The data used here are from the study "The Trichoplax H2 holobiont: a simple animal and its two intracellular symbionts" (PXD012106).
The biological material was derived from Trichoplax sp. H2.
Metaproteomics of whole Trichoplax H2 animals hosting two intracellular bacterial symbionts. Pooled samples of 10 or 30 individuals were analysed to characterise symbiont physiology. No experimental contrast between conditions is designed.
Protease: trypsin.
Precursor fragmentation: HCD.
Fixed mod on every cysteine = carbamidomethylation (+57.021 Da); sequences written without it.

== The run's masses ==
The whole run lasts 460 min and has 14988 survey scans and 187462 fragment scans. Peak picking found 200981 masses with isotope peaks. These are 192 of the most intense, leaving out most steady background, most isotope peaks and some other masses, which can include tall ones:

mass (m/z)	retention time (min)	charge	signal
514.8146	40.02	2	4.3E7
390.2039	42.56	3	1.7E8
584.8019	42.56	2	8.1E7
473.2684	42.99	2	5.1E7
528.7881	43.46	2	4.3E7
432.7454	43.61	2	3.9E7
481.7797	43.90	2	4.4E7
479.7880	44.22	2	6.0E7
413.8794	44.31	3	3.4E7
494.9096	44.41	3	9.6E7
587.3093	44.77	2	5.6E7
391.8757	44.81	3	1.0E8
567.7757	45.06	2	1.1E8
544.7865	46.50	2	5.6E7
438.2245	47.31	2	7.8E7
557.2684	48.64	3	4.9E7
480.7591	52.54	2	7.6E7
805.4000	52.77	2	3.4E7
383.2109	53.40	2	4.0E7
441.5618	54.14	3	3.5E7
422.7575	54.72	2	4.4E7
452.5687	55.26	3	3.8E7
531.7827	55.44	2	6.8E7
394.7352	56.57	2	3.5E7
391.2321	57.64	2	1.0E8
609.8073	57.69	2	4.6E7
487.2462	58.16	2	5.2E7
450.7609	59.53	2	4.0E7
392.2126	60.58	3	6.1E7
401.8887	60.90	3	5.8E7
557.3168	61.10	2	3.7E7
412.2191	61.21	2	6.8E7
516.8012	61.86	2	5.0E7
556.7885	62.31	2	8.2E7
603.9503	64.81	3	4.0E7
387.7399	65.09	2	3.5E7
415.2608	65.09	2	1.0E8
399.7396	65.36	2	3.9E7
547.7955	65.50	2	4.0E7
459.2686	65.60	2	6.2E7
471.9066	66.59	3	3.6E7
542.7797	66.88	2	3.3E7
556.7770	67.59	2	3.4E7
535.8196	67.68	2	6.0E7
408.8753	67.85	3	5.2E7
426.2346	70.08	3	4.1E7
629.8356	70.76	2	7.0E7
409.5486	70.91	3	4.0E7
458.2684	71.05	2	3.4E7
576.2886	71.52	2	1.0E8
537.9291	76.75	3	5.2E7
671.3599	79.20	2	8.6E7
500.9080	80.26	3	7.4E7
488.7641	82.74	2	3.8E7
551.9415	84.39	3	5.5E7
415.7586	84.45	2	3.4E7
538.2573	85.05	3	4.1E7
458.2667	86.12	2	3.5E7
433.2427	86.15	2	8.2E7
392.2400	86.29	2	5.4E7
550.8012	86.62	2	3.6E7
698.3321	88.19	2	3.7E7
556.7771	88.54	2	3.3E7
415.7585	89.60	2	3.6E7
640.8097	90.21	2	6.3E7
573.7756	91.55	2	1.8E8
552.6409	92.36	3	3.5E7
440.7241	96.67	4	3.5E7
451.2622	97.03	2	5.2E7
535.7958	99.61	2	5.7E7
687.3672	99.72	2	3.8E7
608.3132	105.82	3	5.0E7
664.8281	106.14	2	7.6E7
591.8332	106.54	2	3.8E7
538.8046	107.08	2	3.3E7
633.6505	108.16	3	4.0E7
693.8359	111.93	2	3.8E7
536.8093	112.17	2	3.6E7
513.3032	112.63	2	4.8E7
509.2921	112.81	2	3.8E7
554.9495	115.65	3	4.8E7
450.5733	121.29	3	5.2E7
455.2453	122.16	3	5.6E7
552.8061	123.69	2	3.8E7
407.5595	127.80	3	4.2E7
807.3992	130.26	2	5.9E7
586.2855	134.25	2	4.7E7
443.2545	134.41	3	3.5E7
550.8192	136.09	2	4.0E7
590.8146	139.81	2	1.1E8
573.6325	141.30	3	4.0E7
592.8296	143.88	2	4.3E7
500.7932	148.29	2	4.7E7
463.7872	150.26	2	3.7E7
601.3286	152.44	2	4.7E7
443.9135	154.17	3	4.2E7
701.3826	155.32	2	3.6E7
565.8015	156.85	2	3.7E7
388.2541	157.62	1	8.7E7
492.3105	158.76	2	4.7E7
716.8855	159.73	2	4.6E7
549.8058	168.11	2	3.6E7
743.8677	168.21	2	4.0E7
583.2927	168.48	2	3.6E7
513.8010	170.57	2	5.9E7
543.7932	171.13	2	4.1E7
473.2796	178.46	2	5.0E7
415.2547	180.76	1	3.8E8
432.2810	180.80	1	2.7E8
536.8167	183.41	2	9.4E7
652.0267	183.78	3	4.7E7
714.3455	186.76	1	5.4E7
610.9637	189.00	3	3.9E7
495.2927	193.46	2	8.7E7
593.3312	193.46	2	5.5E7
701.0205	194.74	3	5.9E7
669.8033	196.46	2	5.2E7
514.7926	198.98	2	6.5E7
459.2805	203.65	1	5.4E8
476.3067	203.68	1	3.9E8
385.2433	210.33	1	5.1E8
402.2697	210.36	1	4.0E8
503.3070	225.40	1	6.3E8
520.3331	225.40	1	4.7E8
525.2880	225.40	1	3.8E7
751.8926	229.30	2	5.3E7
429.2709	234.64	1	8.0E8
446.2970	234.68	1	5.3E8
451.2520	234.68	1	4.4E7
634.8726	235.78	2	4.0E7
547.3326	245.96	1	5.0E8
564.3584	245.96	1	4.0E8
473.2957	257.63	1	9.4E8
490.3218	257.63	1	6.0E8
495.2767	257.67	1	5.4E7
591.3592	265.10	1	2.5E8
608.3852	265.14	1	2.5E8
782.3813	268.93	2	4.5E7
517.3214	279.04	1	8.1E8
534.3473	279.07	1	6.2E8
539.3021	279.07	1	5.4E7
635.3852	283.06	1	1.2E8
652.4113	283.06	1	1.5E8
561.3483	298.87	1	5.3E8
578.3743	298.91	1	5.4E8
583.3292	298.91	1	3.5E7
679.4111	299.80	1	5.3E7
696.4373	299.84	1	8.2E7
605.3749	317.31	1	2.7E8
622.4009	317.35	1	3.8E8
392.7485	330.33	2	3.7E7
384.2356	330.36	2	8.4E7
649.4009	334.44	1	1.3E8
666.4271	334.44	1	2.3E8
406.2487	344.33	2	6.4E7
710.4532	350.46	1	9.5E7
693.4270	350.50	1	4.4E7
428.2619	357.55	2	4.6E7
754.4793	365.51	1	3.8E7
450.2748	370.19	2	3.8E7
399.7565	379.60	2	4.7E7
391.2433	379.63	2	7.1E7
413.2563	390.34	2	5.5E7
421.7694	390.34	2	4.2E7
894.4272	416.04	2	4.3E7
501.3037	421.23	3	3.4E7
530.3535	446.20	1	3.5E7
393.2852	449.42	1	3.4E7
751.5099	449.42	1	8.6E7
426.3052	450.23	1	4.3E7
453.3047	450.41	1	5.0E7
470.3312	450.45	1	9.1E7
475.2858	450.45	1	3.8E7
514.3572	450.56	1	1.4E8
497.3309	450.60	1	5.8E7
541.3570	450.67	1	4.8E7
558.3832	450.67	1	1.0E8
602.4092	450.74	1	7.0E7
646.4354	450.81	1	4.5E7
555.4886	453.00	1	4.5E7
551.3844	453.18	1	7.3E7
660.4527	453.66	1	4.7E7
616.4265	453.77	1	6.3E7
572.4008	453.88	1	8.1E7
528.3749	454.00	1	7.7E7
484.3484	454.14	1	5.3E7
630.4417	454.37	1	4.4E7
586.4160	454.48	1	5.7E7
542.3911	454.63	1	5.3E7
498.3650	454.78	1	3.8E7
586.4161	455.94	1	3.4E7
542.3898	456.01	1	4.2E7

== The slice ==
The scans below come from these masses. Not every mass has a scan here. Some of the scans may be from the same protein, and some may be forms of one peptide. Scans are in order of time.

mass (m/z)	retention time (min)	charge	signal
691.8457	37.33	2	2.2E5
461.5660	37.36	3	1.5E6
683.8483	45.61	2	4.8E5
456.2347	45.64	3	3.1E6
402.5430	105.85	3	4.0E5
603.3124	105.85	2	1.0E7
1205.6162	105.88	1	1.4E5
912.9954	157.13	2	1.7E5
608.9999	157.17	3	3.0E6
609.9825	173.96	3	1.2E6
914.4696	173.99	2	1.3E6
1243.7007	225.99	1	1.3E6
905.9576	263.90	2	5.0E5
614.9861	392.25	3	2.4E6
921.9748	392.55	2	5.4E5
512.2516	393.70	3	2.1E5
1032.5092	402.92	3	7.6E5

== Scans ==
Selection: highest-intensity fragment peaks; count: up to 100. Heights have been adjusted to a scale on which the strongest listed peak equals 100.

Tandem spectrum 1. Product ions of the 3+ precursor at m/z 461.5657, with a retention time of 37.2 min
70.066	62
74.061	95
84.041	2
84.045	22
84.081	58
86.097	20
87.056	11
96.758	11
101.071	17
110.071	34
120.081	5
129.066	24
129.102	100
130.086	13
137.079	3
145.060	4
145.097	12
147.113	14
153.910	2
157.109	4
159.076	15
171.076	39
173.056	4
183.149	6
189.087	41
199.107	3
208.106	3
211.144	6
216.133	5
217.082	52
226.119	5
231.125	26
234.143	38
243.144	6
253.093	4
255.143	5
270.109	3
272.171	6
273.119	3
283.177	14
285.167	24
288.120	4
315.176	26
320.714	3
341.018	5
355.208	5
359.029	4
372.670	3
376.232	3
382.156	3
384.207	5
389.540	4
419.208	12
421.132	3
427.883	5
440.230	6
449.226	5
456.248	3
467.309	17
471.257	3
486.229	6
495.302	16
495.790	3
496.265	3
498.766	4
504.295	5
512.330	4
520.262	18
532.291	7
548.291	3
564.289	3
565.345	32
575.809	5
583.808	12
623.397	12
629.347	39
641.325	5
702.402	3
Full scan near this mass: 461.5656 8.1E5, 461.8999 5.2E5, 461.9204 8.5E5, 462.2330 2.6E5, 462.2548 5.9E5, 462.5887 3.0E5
Putative peptide: TDASNKHPLM[Oxidation]PR
Certainty: 99%
From: Dolichyl-diphosphooligosaccharide--protein glycosyltransferase subunit 1 (TRIADDRAFT_56383, B3RXZ4, Trichoplax adhaerens)
Peak assignments: Imm-P = 70.066, a1 = 74.061, Imm-K-NH3 = 84.081, Imm-L/I = 86.097, Imm-N = 87.056, Imm-H = 110.071, y1-H2O = 157.109, a2 = 189.087, b2 = 217.082, y2-NH3 = 255.143, b3-H2O = 270.109, y2 = 272.171, int. ASN = 273.119, y5-CH4SO(2+) = 283.177, b3 = 288.120, y5(2+) = 315.176, y3-CH4SO = 355.208, y10(3+) = 389.540, y3 = 419.208, y11(3+) = 427.883, y8-NH3(2+) = 496.265, y4 = 532.291, y9(2+) = 548.291, y5-CH4SO = 565.345, y10(2+) = 583.808, y5 = 629.347, y11(2+) = 641.325, y6-CH4SO = 702.402

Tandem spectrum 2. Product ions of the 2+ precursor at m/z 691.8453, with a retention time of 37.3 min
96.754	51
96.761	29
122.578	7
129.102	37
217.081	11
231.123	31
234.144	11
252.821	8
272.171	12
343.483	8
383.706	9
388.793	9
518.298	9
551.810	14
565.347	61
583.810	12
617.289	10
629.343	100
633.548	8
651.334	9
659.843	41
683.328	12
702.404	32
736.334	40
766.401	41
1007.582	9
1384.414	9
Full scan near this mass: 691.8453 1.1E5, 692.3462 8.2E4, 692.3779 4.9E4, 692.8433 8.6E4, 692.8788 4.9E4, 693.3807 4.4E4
Same neutral mass as scan 1, at another charge and at about the same time. The peaks in common include that scan's b2, y2, y5 and y10(2+).
Putative peptide: TDASNKHPLM[Oxidation]PR
Certainty: 90%
From: Dolichyl-diphosphooligosaccharide--protein glycosyltransferase subunit 1 (TRIADDRAFT_56383, B3RXZ4, Trichoplax adhaerens)
Peak assignments: b2 = 217.081, y2 = 272.171, y6(2+) = 383.706, y10-CH4SO(2+) = 551.810, y5-CH4SO = 565.347, y10(2+) = 583.810, b6 = 617.289, y5 = 629.343, p-CH4SO(2+) = 659.843, p-NH3(2+) = 683.328, y6-CH4SO = 702.404, b7-H2O = 736.334, y6 = 766.401

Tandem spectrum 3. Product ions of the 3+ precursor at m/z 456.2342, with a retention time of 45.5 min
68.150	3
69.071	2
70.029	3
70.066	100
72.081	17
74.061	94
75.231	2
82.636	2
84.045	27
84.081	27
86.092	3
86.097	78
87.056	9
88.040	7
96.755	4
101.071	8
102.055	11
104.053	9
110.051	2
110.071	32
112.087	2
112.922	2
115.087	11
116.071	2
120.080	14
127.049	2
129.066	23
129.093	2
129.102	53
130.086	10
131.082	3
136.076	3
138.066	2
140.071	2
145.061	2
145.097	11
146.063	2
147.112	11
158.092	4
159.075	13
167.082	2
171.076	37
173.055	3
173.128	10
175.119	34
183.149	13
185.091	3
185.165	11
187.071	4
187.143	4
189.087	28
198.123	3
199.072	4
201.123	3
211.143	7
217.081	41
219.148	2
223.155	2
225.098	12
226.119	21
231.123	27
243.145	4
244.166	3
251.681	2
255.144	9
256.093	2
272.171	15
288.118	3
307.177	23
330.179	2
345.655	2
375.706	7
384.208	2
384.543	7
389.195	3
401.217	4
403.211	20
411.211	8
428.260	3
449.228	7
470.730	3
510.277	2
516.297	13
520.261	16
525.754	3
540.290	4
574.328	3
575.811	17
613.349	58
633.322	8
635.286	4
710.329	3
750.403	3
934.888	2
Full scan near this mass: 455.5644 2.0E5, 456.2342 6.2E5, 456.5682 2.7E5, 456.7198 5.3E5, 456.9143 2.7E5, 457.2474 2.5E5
Against scan 1, the neutral mass is about 15.99 Da lighter. The peaks in common include scan 1's b2, b3 and y2. Moved by the same mass, divided by the ion's charge: scan 1's y3 to 403.211, y4 to 516.297, y5 to 613.349, y5(2+) to 307.177, y9(2+) to 540.290.
Putative peptide: TDASNKHPLMPR
Certainty: 99%
From: Dolichyl-diphosphooligosaccharide--protein glycosyltransferase subunit 1 (TRIADDRAFT_56383, B3RXZ4, Trichoplax adhaerens)
Peak assignments: Imm-P = 70.066, a1 = 74.061, Imm-K-NH3 = 84.081, Imm-L/I = 86.097, Imm-N = 87.056, Imm-D = 88.040, Imm-M = 104.053, Imm-H = 110.071, Imm-R-NH3 = 112.087, int. AS-CO = 131.082, y1-NH3 = 158.092, int. AS = 159.075, y1 = 175.119, int. PL-CO = 183.149, int. DA = 187.071, a2 = 189.087, b2-H2O = 199.072, int. PL = 211.143, b2 = 217.081, int. NK = 243.145, y2-NH3 = 255.144, y2 = 272.171, b3 = 288.118, y5(2+) = 307.177, int. SNK = 330.179, y6(2+) = 375.706, y10(3+) = 384.208, y3 = 403.211, y4 = 516.297, y9(2+) = 540.290, y10(2+) = 575.811, y5 = 613.349, y11(2+) = 633.322, y6 = 750.403

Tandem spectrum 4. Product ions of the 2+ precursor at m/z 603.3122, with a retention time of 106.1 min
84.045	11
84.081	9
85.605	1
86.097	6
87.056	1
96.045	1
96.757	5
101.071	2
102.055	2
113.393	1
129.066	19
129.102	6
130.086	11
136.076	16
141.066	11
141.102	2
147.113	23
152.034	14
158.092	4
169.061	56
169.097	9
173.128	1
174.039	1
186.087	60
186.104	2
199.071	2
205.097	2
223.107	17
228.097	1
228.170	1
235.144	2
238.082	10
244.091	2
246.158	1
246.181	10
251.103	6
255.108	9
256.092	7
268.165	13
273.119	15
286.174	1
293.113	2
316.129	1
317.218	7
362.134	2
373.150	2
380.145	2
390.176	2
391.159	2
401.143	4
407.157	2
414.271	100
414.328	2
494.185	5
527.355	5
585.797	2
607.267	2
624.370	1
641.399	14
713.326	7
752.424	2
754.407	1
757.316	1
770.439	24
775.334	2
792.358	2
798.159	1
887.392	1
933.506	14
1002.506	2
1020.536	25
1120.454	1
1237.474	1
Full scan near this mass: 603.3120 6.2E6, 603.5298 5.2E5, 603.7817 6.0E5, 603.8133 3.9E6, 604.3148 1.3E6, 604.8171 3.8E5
Putative peptide: GQSYENIPAVK
Certainty: 99%
From: Dolichyl-diphosphooligosaccharide--protein glycosyltransferase subunit 1 (TRIADDRAFT_56383, B3RXZ4, Trichoplax adhaerens)
Peak assignments: Imm-E-H2O = 84.045, Imm-K-NH3 = 84.081, Imm-L/I = 86.097, Imm-N = 87.056, Imm-Q = 101.071, Imm-E = 102.055, y1-H2O = 129.102, y1-NH3 = 130.086, Imm-Y = 136.076, int. PA-CO = 141.102, y1 = 147.113, a2 = 158.092, b2-NH3 = 169.061, int. PA = 169.097, b2 = 186.087, int. SY-CO = 223.107, y2-H2O = 228.170, int. EN = 244.091, y2 = 246.181, int. SY = 251.103, b3-H2O = 255.108, b3-NH3 = 256.092, int. PAV = 268.165, b3 = 273.119, int. YE = 293.113, y3 = 317.218, int. SYE-H2O = 362.134, int. SYE = 380.145, int. YEN = 407.157, y4 = 414.271, int. SYEN = 494.185, y5 = 527.355, y6-NH3 = 624.370, y6 = 641.399, y7-H2O = 752.424, y7 = 770.439, b7 = 792.358, y8 = 933.506, y9 = 1020.536

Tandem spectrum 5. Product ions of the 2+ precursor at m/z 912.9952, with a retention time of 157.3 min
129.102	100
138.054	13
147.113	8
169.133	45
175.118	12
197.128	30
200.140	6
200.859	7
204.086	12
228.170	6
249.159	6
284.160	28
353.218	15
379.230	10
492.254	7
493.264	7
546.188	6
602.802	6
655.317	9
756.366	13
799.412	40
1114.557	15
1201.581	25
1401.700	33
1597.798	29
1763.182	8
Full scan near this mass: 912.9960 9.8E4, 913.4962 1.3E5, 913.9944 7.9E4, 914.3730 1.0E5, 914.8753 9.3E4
Putative peptide: VKPVSLSGSTITYGPYR
Certainty: 99%
From: Dolichyl-diphosphooligosaccharide--protein glycosyltransferase subunit 1 (TRIADDRAFT_56383, B3RXZ4, Trichoplax adhaerens)
Peak assignments: y1 = 175.118, b2 = 228.170, int. PVS = 284.160, y4 = 492.254, y5 = 655.317, y6 = 756.366, y15(2+) = 799.412, y10 = 1114.557, y11 = 1201.581, y13 = 1401.700

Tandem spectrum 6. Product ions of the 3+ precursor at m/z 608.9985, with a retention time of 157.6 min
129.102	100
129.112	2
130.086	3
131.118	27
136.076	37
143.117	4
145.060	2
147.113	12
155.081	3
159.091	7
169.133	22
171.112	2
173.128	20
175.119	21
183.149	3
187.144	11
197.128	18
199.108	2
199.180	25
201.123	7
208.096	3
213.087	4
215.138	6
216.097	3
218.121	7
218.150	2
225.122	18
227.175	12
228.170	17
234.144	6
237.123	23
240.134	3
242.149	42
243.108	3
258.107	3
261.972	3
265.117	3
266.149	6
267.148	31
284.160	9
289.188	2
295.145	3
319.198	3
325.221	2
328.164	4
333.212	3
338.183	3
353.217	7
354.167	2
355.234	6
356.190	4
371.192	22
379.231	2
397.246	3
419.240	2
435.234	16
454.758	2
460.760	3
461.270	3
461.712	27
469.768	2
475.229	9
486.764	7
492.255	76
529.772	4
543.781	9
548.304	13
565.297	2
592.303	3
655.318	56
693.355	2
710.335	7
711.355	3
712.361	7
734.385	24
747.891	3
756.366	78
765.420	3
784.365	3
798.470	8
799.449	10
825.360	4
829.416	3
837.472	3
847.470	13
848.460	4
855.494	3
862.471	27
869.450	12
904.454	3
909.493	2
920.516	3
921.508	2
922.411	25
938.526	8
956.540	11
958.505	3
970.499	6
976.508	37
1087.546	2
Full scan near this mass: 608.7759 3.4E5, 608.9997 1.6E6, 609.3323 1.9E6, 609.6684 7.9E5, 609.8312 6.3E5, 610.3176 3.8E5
The same neutral mass as scan 5, at another charge and at about the same time. Recurring here: scan 5's b2, y1, y4, y5 and y6.
Putative peptide: VKPVSLSGSTITYGPYR
Certainty: 99%
From: Dolichyl-diphosphooligosaccharide--protein glycosyltransferase subunit 1 (TRIADDRAFT_56383, B3RXZ4, Trichoplax adhaerens)
Peak assignments: Imm-R = 129.112, Imm-Y = 136.076, y1 = 175.119, y3(2+) = 218.121, b2 = 228.170, int. PVS-H2O = 266.149, int. PVS = 284.160, b3 = 325.221, y5(2+) = 328.164, y2 = 338.183, int. PVSL = 397.246, b9-H2O(2+) = 419.240, y3 = 435.234, b10-H2O(2+) = 469.768, y4-NH3 = 475.229, y4 = 492.255, y5 = 655.318, y6 = 756.366, b9 = 855.494, y7 = 869.450, b10-H2O = 938.526, b10 = 956.540, y8 = 970.499

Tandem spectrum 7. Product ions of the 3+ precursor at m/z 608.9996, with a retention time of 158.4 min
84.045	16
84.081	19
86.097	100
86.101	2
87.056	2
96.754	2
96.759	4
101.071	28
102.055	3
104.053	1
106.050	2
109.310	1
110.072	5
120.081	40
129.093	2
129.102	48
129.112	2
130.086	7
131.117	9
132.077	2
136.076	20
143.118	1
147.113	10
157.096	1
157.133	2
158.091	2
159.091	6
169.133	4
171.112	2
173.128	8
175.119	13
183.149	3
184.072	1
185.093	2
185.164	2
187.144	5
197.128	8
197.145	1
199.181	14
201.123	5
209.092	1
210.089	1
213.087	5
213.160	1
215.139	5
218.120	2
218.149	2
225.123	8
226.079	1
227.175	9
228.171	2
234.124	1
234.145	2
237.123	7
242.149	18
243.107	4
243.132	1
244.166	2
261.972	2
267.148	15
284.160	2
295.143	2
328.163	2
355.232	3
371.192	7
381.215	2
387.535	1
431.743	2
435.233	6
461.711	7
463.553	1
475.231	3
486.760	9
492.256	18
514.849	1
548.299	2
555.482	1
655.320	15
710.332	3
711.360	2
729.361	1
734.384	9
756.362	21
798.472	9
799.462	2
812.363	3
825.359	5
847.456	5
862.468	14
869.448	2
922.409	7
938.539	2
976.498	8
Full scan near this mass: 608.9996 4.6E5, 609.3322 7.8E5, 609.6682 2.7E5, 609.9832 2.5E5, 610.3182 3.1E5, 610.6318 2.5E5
The same neutral mass as scan 5, in a different charge state. Recurring here: scan 5's b2, y1, y4, y5 and y6.
Putative peptide: VKPVSLSGSTITYGPYR
Certainty: 90%
From: Dolichyl-diphosphooligosaccharide--protein glycosyltransferase subunit 1 (TRIADDRAFT_56383, B3RXZ4, Trichoplax adhaerens)
Peak assignments: Imm-K-NH3 = 84.081, Imm-L/I = 86.097, Imm-R = 129.112, Imm-Y = 136.076, y1-NH3 = 158.091, y1 = 175.119, y3(2+) = 218.120, b2 = 228.171, int. PVS = 284.160, y5(2+) = 328.163, y3 = 435.233, y4-NH3 = 475.231, y4 = 492.256, y5 = 655.320, y6 = 756.362, y7 = 869.448, b10-H2O = 938.539

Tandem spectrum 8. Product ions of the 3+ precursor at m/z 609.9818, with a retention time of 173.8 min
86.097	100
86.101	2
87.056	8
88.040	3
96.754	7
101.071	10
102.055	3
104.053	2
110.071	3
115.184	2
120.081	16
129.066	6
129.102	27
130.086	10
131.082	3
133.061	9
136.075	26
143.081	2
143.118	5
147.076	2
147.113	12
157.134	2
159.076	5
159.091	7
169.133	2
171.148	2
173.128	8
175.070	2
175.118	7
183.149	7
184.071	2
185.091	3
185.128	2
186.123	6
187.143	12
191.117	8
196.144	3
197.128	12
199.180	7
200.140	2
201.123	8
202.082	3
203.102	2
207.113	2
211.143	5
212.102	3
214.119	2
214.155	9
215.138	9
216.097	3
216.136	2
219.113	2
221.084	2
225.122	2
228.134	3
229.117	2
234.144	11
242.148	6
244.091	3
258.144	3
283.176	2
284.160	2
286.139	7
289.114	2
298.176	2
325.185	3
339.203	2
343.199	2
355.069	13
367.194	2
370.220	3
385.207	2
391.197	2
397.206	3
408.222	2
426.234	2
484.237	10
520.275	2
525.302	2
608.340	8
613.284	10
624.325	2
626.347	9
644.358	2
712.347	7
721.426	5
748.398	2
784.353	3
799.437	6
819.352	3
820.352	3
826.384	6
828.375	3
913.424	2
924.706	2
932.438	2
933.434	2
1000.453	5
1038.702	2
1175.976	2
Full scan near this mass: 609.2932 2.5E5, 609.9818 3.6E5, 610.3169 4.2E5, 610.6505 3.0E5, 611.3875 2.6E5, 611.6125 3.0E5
Putative peptide: QITTVTLASSNVESYSK
Certainty: 99%
From: Dolichyl-diphosphooligosaccharide--protein glycosyltransferase subunit 1 (TRIADDRAFT_56383, B3RXZ4, Trichoplax adhaerens)
Peak assignments: Imm-L/I = 86.097, Imm-N = 87.056, a1 = 101.071, Imm-E = 102.055, y1-H2O = 129.102, y1-NH3 = 130.086, int. AS-CO = 131.082, Imm-Y = 136.075, int. SS-CO = 147.076, y1 = 147.113, int. LA-CO = 157.134, int. AS = 159.076, int. TV-CO = 173.128, int. SS = 175.070, int. SN-H2O = 184.071, int. TT-H2O = 185.091, int. LA = 185.128, int. NV-CO = 186.123, int. IT-CO = 187.143, int. IT-H2O = 197.128, int. TV = 201.123, int. SN = 202.082, int. TT = 203.102, int. NV = 214.119, a2 = 214.155, int. IT = 215.138, y2-H2O = 216.136, b2-NH3 = 225.122, int. VE = 229.117, y2 = 234.144, b2 = 242.148, int. SSN = 289.114, b3-H2O = 325.185, b3 = 343.199, y3 = 397.206, b4-H2O = 426.234, y4 = 484.237, b5-H2O = 525.302, y5 = 613.284, b6-H2O = 626.347, b6 = 644.358, y6 = 712.347, y7 = 826.384, y8 = 913.424, y9 = 1000.453

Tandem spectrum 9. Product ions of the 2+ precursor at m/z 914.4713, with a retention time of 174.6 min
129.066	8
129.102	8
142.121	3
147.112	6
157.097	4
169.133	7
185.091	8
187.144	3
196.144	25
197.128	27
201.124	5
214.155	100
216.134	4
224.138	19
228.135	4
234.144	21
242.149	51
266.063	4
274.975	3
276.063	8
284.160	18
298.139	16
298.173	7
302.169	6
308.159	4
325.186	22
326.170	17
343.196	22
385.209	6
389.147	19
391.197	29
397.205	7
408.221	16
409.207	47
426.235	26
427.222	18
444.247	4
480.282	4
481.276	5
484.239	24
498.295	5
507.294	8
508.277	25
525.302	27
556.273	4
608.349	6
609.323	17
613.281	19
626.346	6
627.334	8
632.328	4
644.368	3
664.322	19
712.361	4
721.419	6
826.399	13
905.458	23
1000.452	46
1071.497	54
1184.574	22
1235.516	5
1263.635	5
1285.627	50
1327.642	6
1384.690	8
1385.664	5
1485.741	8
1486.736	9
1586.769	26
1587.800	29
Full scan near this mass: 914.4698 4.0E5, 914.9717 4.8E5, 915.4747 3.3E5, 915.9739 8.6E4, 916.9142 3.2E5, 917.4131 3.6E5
The same neutral mass as scan 8, at another charge. Recurring here: scan 8's y1, y2, y3, y4, y5, y6, y7 and y9.
Putative peptide: QITTVTLASSNVESYSK
Certainty: 99%
From: Dolichyl-diphosphooligosaccharide--protein glycosyltransferase subunit 1 (TRIADDRAFT_56383, B3RXZ4, Trichoplax adhaerens)
Peak assignments: y1-H2O = 129.102, y1 = 147.112, int. TV = 201.124, a2 = 214.155, y2-H2O = 216.134, b2-H2O = 224.138, y2 = 234.144, b2 = 242.149, int. TTV-H2O = 284.160, int. TTV = 302.169, b3-H2O = 325.186, b3-NH3 = 326.170, b3 = 343.196, y3 = 397.205, b4-H2O = 426.235, b4-NH3 = 427.222, b4 = 444.247, y4 = 484.239, b5-H2O = 525.302, y5 = 613.281, b6-H2O = 626.346, b6-NH3 = 627.334, b6 = 644.368, y6 = 712.361, y7 = 826.399, p-H2O(2+) = 905.458, y9 = 1000.452, y10 = 1071.497, y11 = 1184.574, y12 = 1285.627, y13 = 1384.690, y14 = 1485.741, y14 M+1 = 1486.736, y15 = 1586.769

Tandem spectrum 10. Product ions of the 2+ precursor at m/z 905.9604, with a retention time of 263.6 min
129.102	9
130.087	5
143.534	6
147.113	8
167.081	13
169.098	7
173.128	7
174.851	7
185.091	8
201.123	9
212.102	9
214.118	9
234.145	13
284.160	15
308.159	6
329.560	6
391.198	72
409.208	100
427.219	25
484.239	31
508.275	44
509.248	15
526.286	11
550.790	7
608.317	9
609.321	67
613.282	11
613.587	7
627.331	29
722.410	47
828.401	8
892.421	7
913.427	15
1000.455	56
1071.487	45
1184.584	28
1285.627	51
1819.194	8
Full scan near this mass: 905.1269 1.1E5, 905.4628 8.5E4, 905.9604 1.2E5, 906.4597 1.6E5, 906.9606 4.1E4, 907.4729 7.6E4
Compared with scan 8, the neutral mass is about 17.02 Da lighter. Recurring here: scan 8's y1, y2, y4, y5, y8 and y9. Shifted by that mass: scan 8's b6 to 627.331.
Putative peptide: [Gln->pyro-Glu]-QITTVTLASSNVESYSK
Certainty: 99%
From: Dolichyl-diphosphooligosaccharide--protein glycosyltransferase subunit 1 (TRIADDRAFT_56383, B3RXZ4, Trichoplax adhaerens)
Peak assignments: y1-H2O = 129.102, y1-NH3 = 130.087, y1 = 147.113, int. TV-CO = 173.128, int. TV = 201.123, int. NV = 214.118, y2 = 234.145, b3-H2O = 308.159, b4-H2O = 409.208, b4 = 427.219, y4 = 484.239, b5-H2O = 508.275, b5 = 526.286, b6-H2O = 609.321, y5 = 613.282, b6 = 627.331, b7-H2O = 722.410, y8 = 913.427, y9 = 1000.455, y10 = 1071.487, y11 = 1184.584, y12 = 1285.627

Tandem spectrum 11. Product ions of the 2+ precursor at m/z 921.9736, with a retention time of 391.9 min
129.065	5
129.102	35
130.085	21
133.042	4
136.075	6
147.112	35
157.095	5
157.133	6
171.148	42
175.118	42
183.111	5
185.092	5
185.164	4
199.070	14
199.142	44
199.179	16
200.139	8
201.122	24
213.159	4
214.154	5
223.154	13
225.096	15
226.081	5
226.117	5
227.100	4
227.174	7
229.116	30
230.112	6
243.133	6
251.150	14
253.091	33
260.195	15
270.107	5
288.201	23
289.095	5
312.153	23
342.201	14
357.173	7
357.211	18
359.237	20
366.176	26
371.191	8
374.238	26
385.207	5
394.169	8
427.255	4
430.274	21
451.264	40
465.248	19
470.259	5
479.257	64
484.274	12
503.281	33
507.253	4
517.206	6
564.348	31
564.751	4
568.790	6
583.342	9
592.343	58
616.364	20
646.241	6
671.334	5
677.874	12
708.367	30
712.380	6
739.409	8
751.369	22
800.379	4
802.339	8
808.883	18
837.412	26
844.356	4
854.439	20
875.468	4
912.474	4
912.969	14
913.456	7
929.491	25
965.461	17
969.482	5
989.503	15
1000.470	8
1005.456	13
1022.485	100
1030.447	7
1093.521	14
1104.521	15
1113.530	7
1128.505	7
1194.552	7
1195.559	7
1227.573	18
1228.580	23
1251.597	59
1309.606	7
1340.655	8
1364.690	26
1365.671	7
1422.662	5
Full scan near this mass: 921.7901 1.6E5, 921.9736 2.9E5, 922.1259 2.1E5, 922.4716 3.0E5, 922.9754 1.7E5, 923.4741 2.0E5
Putative peptide: LIDHIFDNCVIENIK
Certainty: 99%
From: Dolichyl-diphosphooligosaccharide--protein glycosyltransferase subunit 1 (TRIADDRAFT_56383, B3RXZ4, Trichoplax adhaerens)
Peak assignments: y1-H2O = 129.102, y1-NH3 = 130.085, Imm-C(cam) = 133.042, y1 = 147.112, a2 = 199.179, b2 = 227.174, y2 = 260.195, b3 = 342.201, int. IEN = 357.173, y3-NH3 = 357.211, int. IDH = 366.176, y3 = 374.238, a4 = 451.264, int. IENI = 470.259, b4 = 479.257, y4 = 503.281, a5 = 564.348, b9(2+) = 564.751, b5 = 592.343, y5 = 616.364, b6 = 739.409, y12(2+) = 751.369, y13-NH3(2+) = 800.379, y13(2+) = 808.883, b7 = 854.439, y7 = 875.468, p-H2O(2+) = 912.969, p-NH3(2+) = 913.456, y8 = 989.503, y9 = 1104.521, b9 = 1128.505, b10 = 1227.573, y10 = 1251.597, b11 = 1340.655, y11 = 1364.690
Apparently also in the isolation window: VVLDGVECQIDILDTAGQEDYAAIR (3+, m/z 921.79): y1 = 175.118, b2 = 199.142, y2 = 288.201, y3 = 359.237, b4 = 427.255, y4 = 430.274, b5 = 484.274, b6 = 583.342, y6 = 708.367, b7 = 712.380, y8 = 965.461, b9 = 1000.470, y9 = 1022.485, y10 = 1093.521, b11 = 1228.580

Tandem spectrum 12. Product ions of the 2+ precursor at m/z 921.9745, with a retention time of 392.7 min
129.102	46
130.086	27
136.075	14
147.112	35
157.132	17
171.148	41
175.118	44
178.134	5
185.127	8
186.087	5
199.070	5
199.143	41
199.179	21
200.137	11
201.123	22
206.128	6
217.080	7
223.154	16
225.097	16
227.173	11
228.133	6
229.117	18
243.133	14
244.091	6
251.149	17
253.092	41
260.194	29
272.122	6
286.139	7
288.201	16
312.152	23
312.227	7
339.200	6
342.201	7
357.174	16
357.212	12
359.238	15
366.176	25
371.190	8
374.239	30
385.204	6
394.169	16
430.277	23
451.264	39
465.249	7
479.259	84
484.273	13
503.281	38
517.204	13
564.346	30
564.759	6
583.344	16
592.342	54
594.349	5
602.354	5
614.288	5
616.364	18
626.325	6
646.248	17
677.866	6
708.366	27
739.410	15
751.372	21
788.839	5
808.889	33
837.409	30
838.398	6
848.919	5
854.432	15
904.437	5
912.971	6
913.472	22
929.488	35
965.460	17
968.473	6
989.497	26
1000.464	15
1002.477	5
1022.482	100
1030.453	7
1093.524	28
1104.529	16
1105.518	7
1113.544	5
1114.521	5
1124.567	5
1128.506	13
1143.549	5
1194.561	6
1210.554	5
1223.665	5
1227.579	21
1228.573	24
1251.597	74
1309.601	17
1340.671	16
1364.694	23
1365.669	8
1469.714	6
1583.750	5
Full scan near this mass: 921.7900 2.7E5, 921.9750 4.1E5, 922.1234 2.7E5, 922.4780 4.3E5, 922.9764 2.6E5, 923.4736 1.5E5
Same precursor as scan 11. Shared peaks include scan 11's y4, y5, y8, y9, y10, y11, y12(2+) and y13(2+).
Putative peptide: LIDHIFDNCVIENIK
Certainty: 99%
From: Dolichyl-diphosphooligosaccharide--protein glycosyltransferase subunit 1 (TRIADDRAFT_56383, B3RXZ4, Trichoplax adhaerens)
Peak assignments: y1-H2O = 129.102, y1-NH3 = 130.086, y1 = 147.112, a2 = 199.179, b2 = 227.173, y2 = 260.194, b3 = 342.201, int. IEN = 357.174, y3-NH3 = 357.212, int. IDH = 366.176, y3 = 374.239, a4 = 451.264, b4 = 479.259, y4 = 503.281, a5 = 564.346, b9(2+) = 564.759, b5 = 592.342, b10(2+) = 614.288, y5 = 616.364, b6 = 739.410, y12(2+) = 751.372, y13(2+) = 808.889, b14(2+) = 848.919, b7 = 854.432, p-H2O(2+) = 912.971, b8 = 968.473, y8 = 989.497, y9 = 1104.529, b9 = 1128.506, b10-NH3 = 1210.554, b10 = 1227.579, b10 M+1 = 1228.573, y10 = 1251.597, b11 = 1340.671, y11 = 1364.694, b12 = 1469.714, b13 = 1583.750
Apparently also in the isolation window: VVLDGVECQIDILDTAGQEDYAAIR (3+, m/z 921.79): y1 = 175.118, b2 = 199.143, y2 = 288.201, b3 = 312.227, y3 = 359.238, y4 = 430.277, b5 = 484.273, b6 = 583.344, y6 = 708.366, y7 = 837.409, y8 = 965.460, y9 = 1022.482, y10 = 1093.524, y12 = 1309.601

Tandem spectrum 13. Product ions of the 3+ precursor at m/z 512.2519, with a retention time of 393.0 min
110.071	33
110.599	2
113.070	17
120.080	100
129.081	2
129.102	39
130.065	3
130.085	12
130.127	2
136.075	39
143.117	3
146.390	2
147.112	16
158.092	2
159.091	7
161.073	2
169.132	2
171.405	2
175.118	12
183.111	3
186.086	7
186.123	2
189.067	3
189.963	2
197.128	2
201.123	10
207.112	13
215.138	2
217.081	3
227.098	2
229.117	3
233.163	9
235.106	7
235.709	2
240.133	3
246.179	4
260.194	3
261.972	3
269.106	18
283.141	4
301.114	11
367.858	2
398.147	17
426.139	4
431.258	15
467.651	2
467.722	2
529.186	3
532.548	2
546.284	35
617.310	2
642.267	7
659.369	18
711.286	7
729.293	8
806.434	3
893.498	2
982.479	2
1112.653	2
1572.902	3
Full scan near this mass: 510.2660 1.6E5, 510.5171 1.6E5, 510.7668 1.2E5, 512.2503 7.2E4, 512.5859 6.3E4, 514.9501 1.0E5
Putative peptide: MHEMLSFIDANVK
Certainty: 99%
From: Dolichyl-diphosphooligosaccharide--protein glycosyltransferase subunit 1 (TRIADDRAFT_56383, B3RXZ4, Trichoplax adhaerens)
Peak assignments: Imm-H = 110.071, Imm-F = 120.080, y1-H2O = 129.102, y1-NH3 = 130.085, y1 = 147.112, int. AN-CO = 158.092, int. LS-H2O = 183.111, int. AN = 186.086, int. LS = 201.123, int. SF-CO = 207.112, int. ID = 229.117, int. SF = 235.106, y2 = 246.179, b2 = 269.106, int. DAN = 301.114, b3 = 398.147, y4 = 431.258, b4 = 529.186, y5 = 546.284, b5 = 642.267, y6 = 659.369, b6-H2O = 711.286, y7 = 806.434

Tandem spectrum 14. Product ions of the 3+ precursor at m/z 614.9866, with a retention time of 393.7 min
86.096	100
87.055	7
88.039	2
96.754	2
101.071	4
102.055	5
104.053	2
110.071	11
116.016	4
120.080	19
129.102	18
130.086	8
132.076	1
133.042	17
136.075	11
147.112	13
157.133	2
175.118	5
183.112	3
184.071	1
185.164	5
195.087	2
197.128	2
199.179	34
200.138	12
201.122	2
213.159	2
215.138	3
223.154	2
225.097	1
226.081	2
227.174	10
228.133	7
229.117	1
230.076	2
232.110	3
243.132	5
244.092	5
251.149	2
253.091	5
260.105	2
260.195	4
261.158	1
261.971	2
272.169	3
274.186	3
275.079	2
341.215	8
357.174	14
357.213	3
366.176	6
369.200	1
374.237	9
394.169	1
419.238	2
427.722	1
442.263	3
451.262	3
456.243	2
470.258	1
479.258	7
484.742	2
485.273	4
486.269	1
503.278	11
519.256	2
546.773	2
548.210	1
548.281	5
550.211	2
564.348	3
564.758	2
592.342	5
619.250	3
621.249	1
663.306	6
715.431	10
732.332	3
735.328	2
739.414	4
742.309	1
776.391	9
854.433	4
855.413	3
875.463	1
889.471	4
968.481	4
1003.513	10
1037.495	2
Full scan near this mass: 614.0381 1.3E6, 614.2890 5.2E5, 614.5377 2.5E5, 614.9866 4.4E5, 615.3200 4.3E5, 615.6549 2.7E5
Same neutral mass as scan 12, in a different charge state. Recurring here: that scan's b6, b7, b8, b9(2+), y1, y2, y3 and y4.
Putative peptide: LIDHIFDNCVIENIK
Certainty: 99%
From: Dolichyl-diphosphooligosaccharide--protein glycosyltransferase subunit 1 (TRIADDRAFT_56383, B3RXZ4, Trichoplax adhaerens)
Peak assignments: Imm-L/I = 86.096, Imm-N = 87.055, Imm-D = 88.039, Imm-E = 102.055, Imm-H = 110.071, Imm-F = 120.080, y1-H2O = 129.102, y1-NH3 = 130.086, Imm-C(cam) = 133.042, y1 = 147.112, int. VI-CO = 185.164, a2 = 199.179, int. NI-CO = 200.138, int. ID-CO = 201.122, int. VI = 213.159, int. IE-CO = 215.138, int. HI-CO = 223.154, int. DH-CO = 225.097, int. EN-H2O = 226.081, b2 = 227.174, int. NI = 228.133, int. ID = 229.117, int. DN = 230.076, int. CV-CO = 232.110, int. IE = 243.132, int. EN = 244.092, int. HI = 251.149, int. DH = 253.091, int. CV = 260.105, y2 = 260.195, int. IF = 261.158, int. NC = 275.079, int. IEN = 357.174, y3-NH3 = 357.213, int. IDH = 366.176, y3 = 374.237, b7(2+) = 427.722, a4 = 451.262, int. VIEN = 456.243, int. IENI = 470.258, b4 = 479.258, b8(2+) = 484.742, y4-H2O = 485.273, y4 = 503.278, a5 = 564.348, b9(2+) = 564.758, b5 = 592.342, y6 = 715.431, b6 = 739.414, b7 = 854.433, y7 = 875.463, b8 = 968.481

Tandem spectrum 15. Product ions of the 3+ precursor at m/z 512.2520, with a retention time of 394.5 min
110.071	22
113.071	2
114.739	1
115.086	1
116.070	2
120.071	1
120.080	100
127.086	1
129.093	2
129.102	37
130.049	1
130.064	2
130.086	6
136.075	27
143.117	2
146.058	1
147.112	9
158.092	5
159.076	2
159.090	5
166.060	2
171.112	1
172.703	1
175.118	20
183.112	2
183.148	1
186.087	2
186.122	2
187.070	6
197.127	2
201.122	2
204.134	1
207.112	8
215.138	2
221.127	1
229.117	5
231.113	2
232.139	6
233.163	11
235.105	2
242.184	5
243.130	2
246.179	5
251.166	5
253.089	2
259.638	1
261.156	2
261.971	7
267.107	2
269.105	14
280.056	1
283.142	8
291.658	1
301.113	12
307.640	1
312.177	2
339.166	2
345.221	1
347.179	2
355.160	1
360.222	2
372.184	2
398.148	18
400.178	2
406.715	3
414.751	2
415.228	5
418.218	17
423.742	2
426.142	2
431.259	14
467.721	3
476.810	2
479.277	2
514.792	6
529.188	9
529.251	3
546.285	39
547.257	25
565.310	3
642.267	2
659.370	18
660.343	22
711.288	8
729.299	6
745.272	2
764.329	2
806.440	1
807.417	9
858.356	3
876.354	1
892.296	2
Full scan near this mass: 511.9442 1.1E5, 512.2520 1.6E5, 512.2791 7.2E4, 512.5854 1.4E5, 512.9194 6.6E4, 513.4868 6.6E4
The same precursor as scan 13. The peaks in common include scan 13's b4, b5, y1, y2, y4, y5, y6 and y7.
Putative peptide: MHEMLSFIDANVK
Certainty: 99%
From: Dolichyl-diphosphooligosaccharide--protein glycosyltransferase subunit 1 (TRIADDRAFT_56383, B3RXZ4, Trichoplax adhaerens)
Peak assignments: Imm-H = 110.071, Imm-F = 120.080, y1-H2O = 129.102, y1-NH3 = 130.086, y1 = 147.112, int. AN-CO = 158.092, int. DA-CO = 159.076, int. LS-H2O = 183.112, int. AN = 186.087, int. DA = 187.070, int. LS = 201.122, int. SF-CO = 207.112, int. ID = 229.117, int. FI-CO = 233.163, int. SF = 235.105, y2 = 246.179, int. FI = 261.156, int. HE = 267.107, b2 = 269.105, int. DAN = 301.113, y3 = 360.222, b3 = 398.148, int. DANV = 400.178, y4 = 431.259, b4 = 529.188, y5 = 546.285, b5 = 642.267, y6 = 659.370, b6-H2O = 711.288, b6 = 729.299, y7 = 806.440, b7-H2O = 858.356

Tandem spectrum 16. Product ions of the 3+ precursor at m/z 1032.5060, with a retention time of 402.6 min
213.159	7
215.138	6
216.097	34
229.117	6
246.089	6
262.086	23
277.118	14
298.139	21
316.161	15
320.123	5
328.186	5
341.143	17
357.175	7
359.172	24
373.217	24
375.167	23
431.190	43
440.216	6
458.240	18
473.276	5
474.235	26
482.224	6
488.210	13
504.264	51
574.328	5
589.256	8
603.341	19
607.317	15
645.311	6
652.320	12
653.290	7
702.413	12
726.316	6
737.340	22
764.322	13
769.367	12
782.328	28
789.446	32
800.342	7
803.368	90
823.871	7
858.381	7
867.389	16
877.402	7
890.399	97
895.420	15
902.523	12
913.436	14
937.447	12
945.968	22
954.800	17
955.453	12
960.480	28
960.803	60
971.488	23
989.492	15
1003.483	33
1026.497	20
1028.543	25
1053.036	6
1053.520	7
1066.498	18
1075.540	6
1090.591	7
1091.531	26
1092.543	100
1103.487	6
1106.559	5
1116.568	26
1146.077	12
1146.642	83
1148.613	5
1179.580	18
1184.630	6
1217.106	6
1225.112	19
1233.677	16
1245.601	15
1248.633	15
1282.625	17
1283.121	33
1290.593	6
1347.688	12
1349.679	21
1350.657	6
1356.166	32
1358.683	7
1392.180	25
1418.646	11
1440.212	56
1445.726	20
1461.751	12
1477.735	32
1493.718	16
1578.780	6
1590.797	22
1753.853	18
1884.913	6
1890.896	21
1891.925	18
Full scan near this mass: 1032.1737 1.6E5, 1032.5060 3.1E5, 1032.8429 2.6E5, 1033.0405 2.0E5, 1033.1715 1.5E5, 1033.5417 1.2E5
Putative peptide: NTPAFDGTSVTIHYENNSPFLSVVSLER with an M+1 precursor
Certainty: 98%
From: Dolichyl-diphosphooligosaccharide--protein glycosyltransferase subunit 1 (TRIADDRAFT_56383, B3RXZ4, Trichoplax adhaerens)
Peak assignments: b2 = 216.097, int. PAF = 316.161, int. FDG = 320.123, int. PAFD = 431.190, int. PAFDG = 488.210, int. PAFDGT = 589.256, y5 = 603.341, y6 = 702.413, y7 = 789.446, y8 = 902.523, y16-NH3(2+) = 937.447, y16(2+) = 945.968, p-NH3(3+) = 1026.497, y18(2+) = 1053.036, y20(2+) = 1146.077, y10 = 1146.642, y22(2+) = 1225.112, y11 = 1233.677, y23(2+) = 1282.625, y23(2+) M+1 = 1283.121, y24(2+) = 1356.166, y26(2+) = 1440.212, y13 = 1461.751, y14 = 1590.797, y15 = 1753.853, y16 = 1890.896

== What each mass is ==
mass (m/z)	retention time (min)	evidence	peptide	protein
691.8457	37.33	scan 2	TDASNKHPLM[Oxidation]PR	Dolichyl-diphosphooligosaccharide--protein glycosyltransferase subunit 1 (B3RXZ4)
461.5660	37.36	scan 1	TDASNKHPLM[Oxidation]PR	Dolichyl-diphosphooligosaccharide--protein glycosyltransferase subunit 1 (B3RXZ4)
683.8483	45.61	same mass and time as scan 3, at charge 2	TDASNKHPLMPR	Dolichyl-diphosphooligosaccharide--protein glycosyltransferase subunit 1 (B3RXZ4)
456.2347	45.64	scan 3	TDASNKHPLMPR	Dolichyl-diphosphooligosaccharide--protein glycosyltransferase subunit 1 (B3RXZ4)
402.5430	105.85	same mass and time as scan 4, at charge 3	GQSYENIPAVK	Dolichyl-diphosphooligosaccharide--protein glycosyltransferase subunit 1 (B3RXZ4)
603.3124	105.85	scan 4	GQSYENIPAVK	Dolichyl-diphosphooligosaccharide--protein glycosyltransferase subunit 1 (B3RXZ4)
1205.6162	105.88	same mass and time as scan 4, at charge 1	GQSYENIPAVK	Dolichyl-diphosphooligosaccharide--protein glycosyltransferase subunit 1 (B3RXZ4)
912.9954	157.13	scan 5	VKPVSLSGSTITYGPYR	Dolichyl-diphosphooligosaccharide--protein glycosyltransferase subunit 1 (B3RXZ4)
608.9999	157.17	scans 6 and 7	VKPVSLSGSTITYGPYR	Dolichyl-diphosphooligosaccharide--protein glycosyltransferase subunit 1 (B3RXZ4)
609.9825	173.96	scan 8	QITTVTLASSNVESYSK	Dolichyl-diphosphooligosaccharide--protein glycosyltransferase subunit 1 (B3RXZ4)
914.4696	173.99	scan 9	QITTVTLASSNVESYSK	Dolichyl-diphosphooligosaccharide--protein glycosyltransferase subunit 1 (B3RXZ4)
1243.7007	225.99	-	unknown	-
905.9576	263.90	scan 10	[Gln->pyro-Glu]-QITTVTLASSNVESYSK	Dolichyl-diphosphooligosaccharide--protein glycosyltransferase subunit 1 (B3RXZ4)
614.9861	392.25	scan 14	LIDHIFDNCVIENIK	Dolichyl-diphosphooligosaccharide--protein glycosyltransferase subunit 1 (B3RXZ4)
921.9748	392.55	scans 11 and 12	LIDHIFDNCVIENIK	Dolichyl-diphosphooligosaccharide--protein glycosyltransferase subunit 1 (B3RXZ4)
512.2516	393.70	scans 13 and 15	MHEMLSFIDANVK	Dolichyl-diphosphooligosaccharide--protein glycosyltransferase subunit 1 (B3RXZ4)
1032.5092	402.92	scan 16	NTPAFDGTSVTIHYENNSPFLSVVSLER with an M+1 precursor	Dolichyl-diphosphooligosaccharide--protein glycosyltransferase subunit 1 (B3RXZ4)

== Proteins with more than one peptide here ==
- Scans 1, 2, 3, 4, 5, 6, 7, 8, 9, 10, 11, 12, 13, 14, 15 and 16: 7 peptides of Dolichyl-diphosphooligosaccharide--protein glycosyltransferase subunit 1 (TRIADDRAFT_56383, B3RXZ4, Trichoplax adhaerens). These scans cover residues 26-50, 121-182, 219-229 and 306-320 of its 541 residues.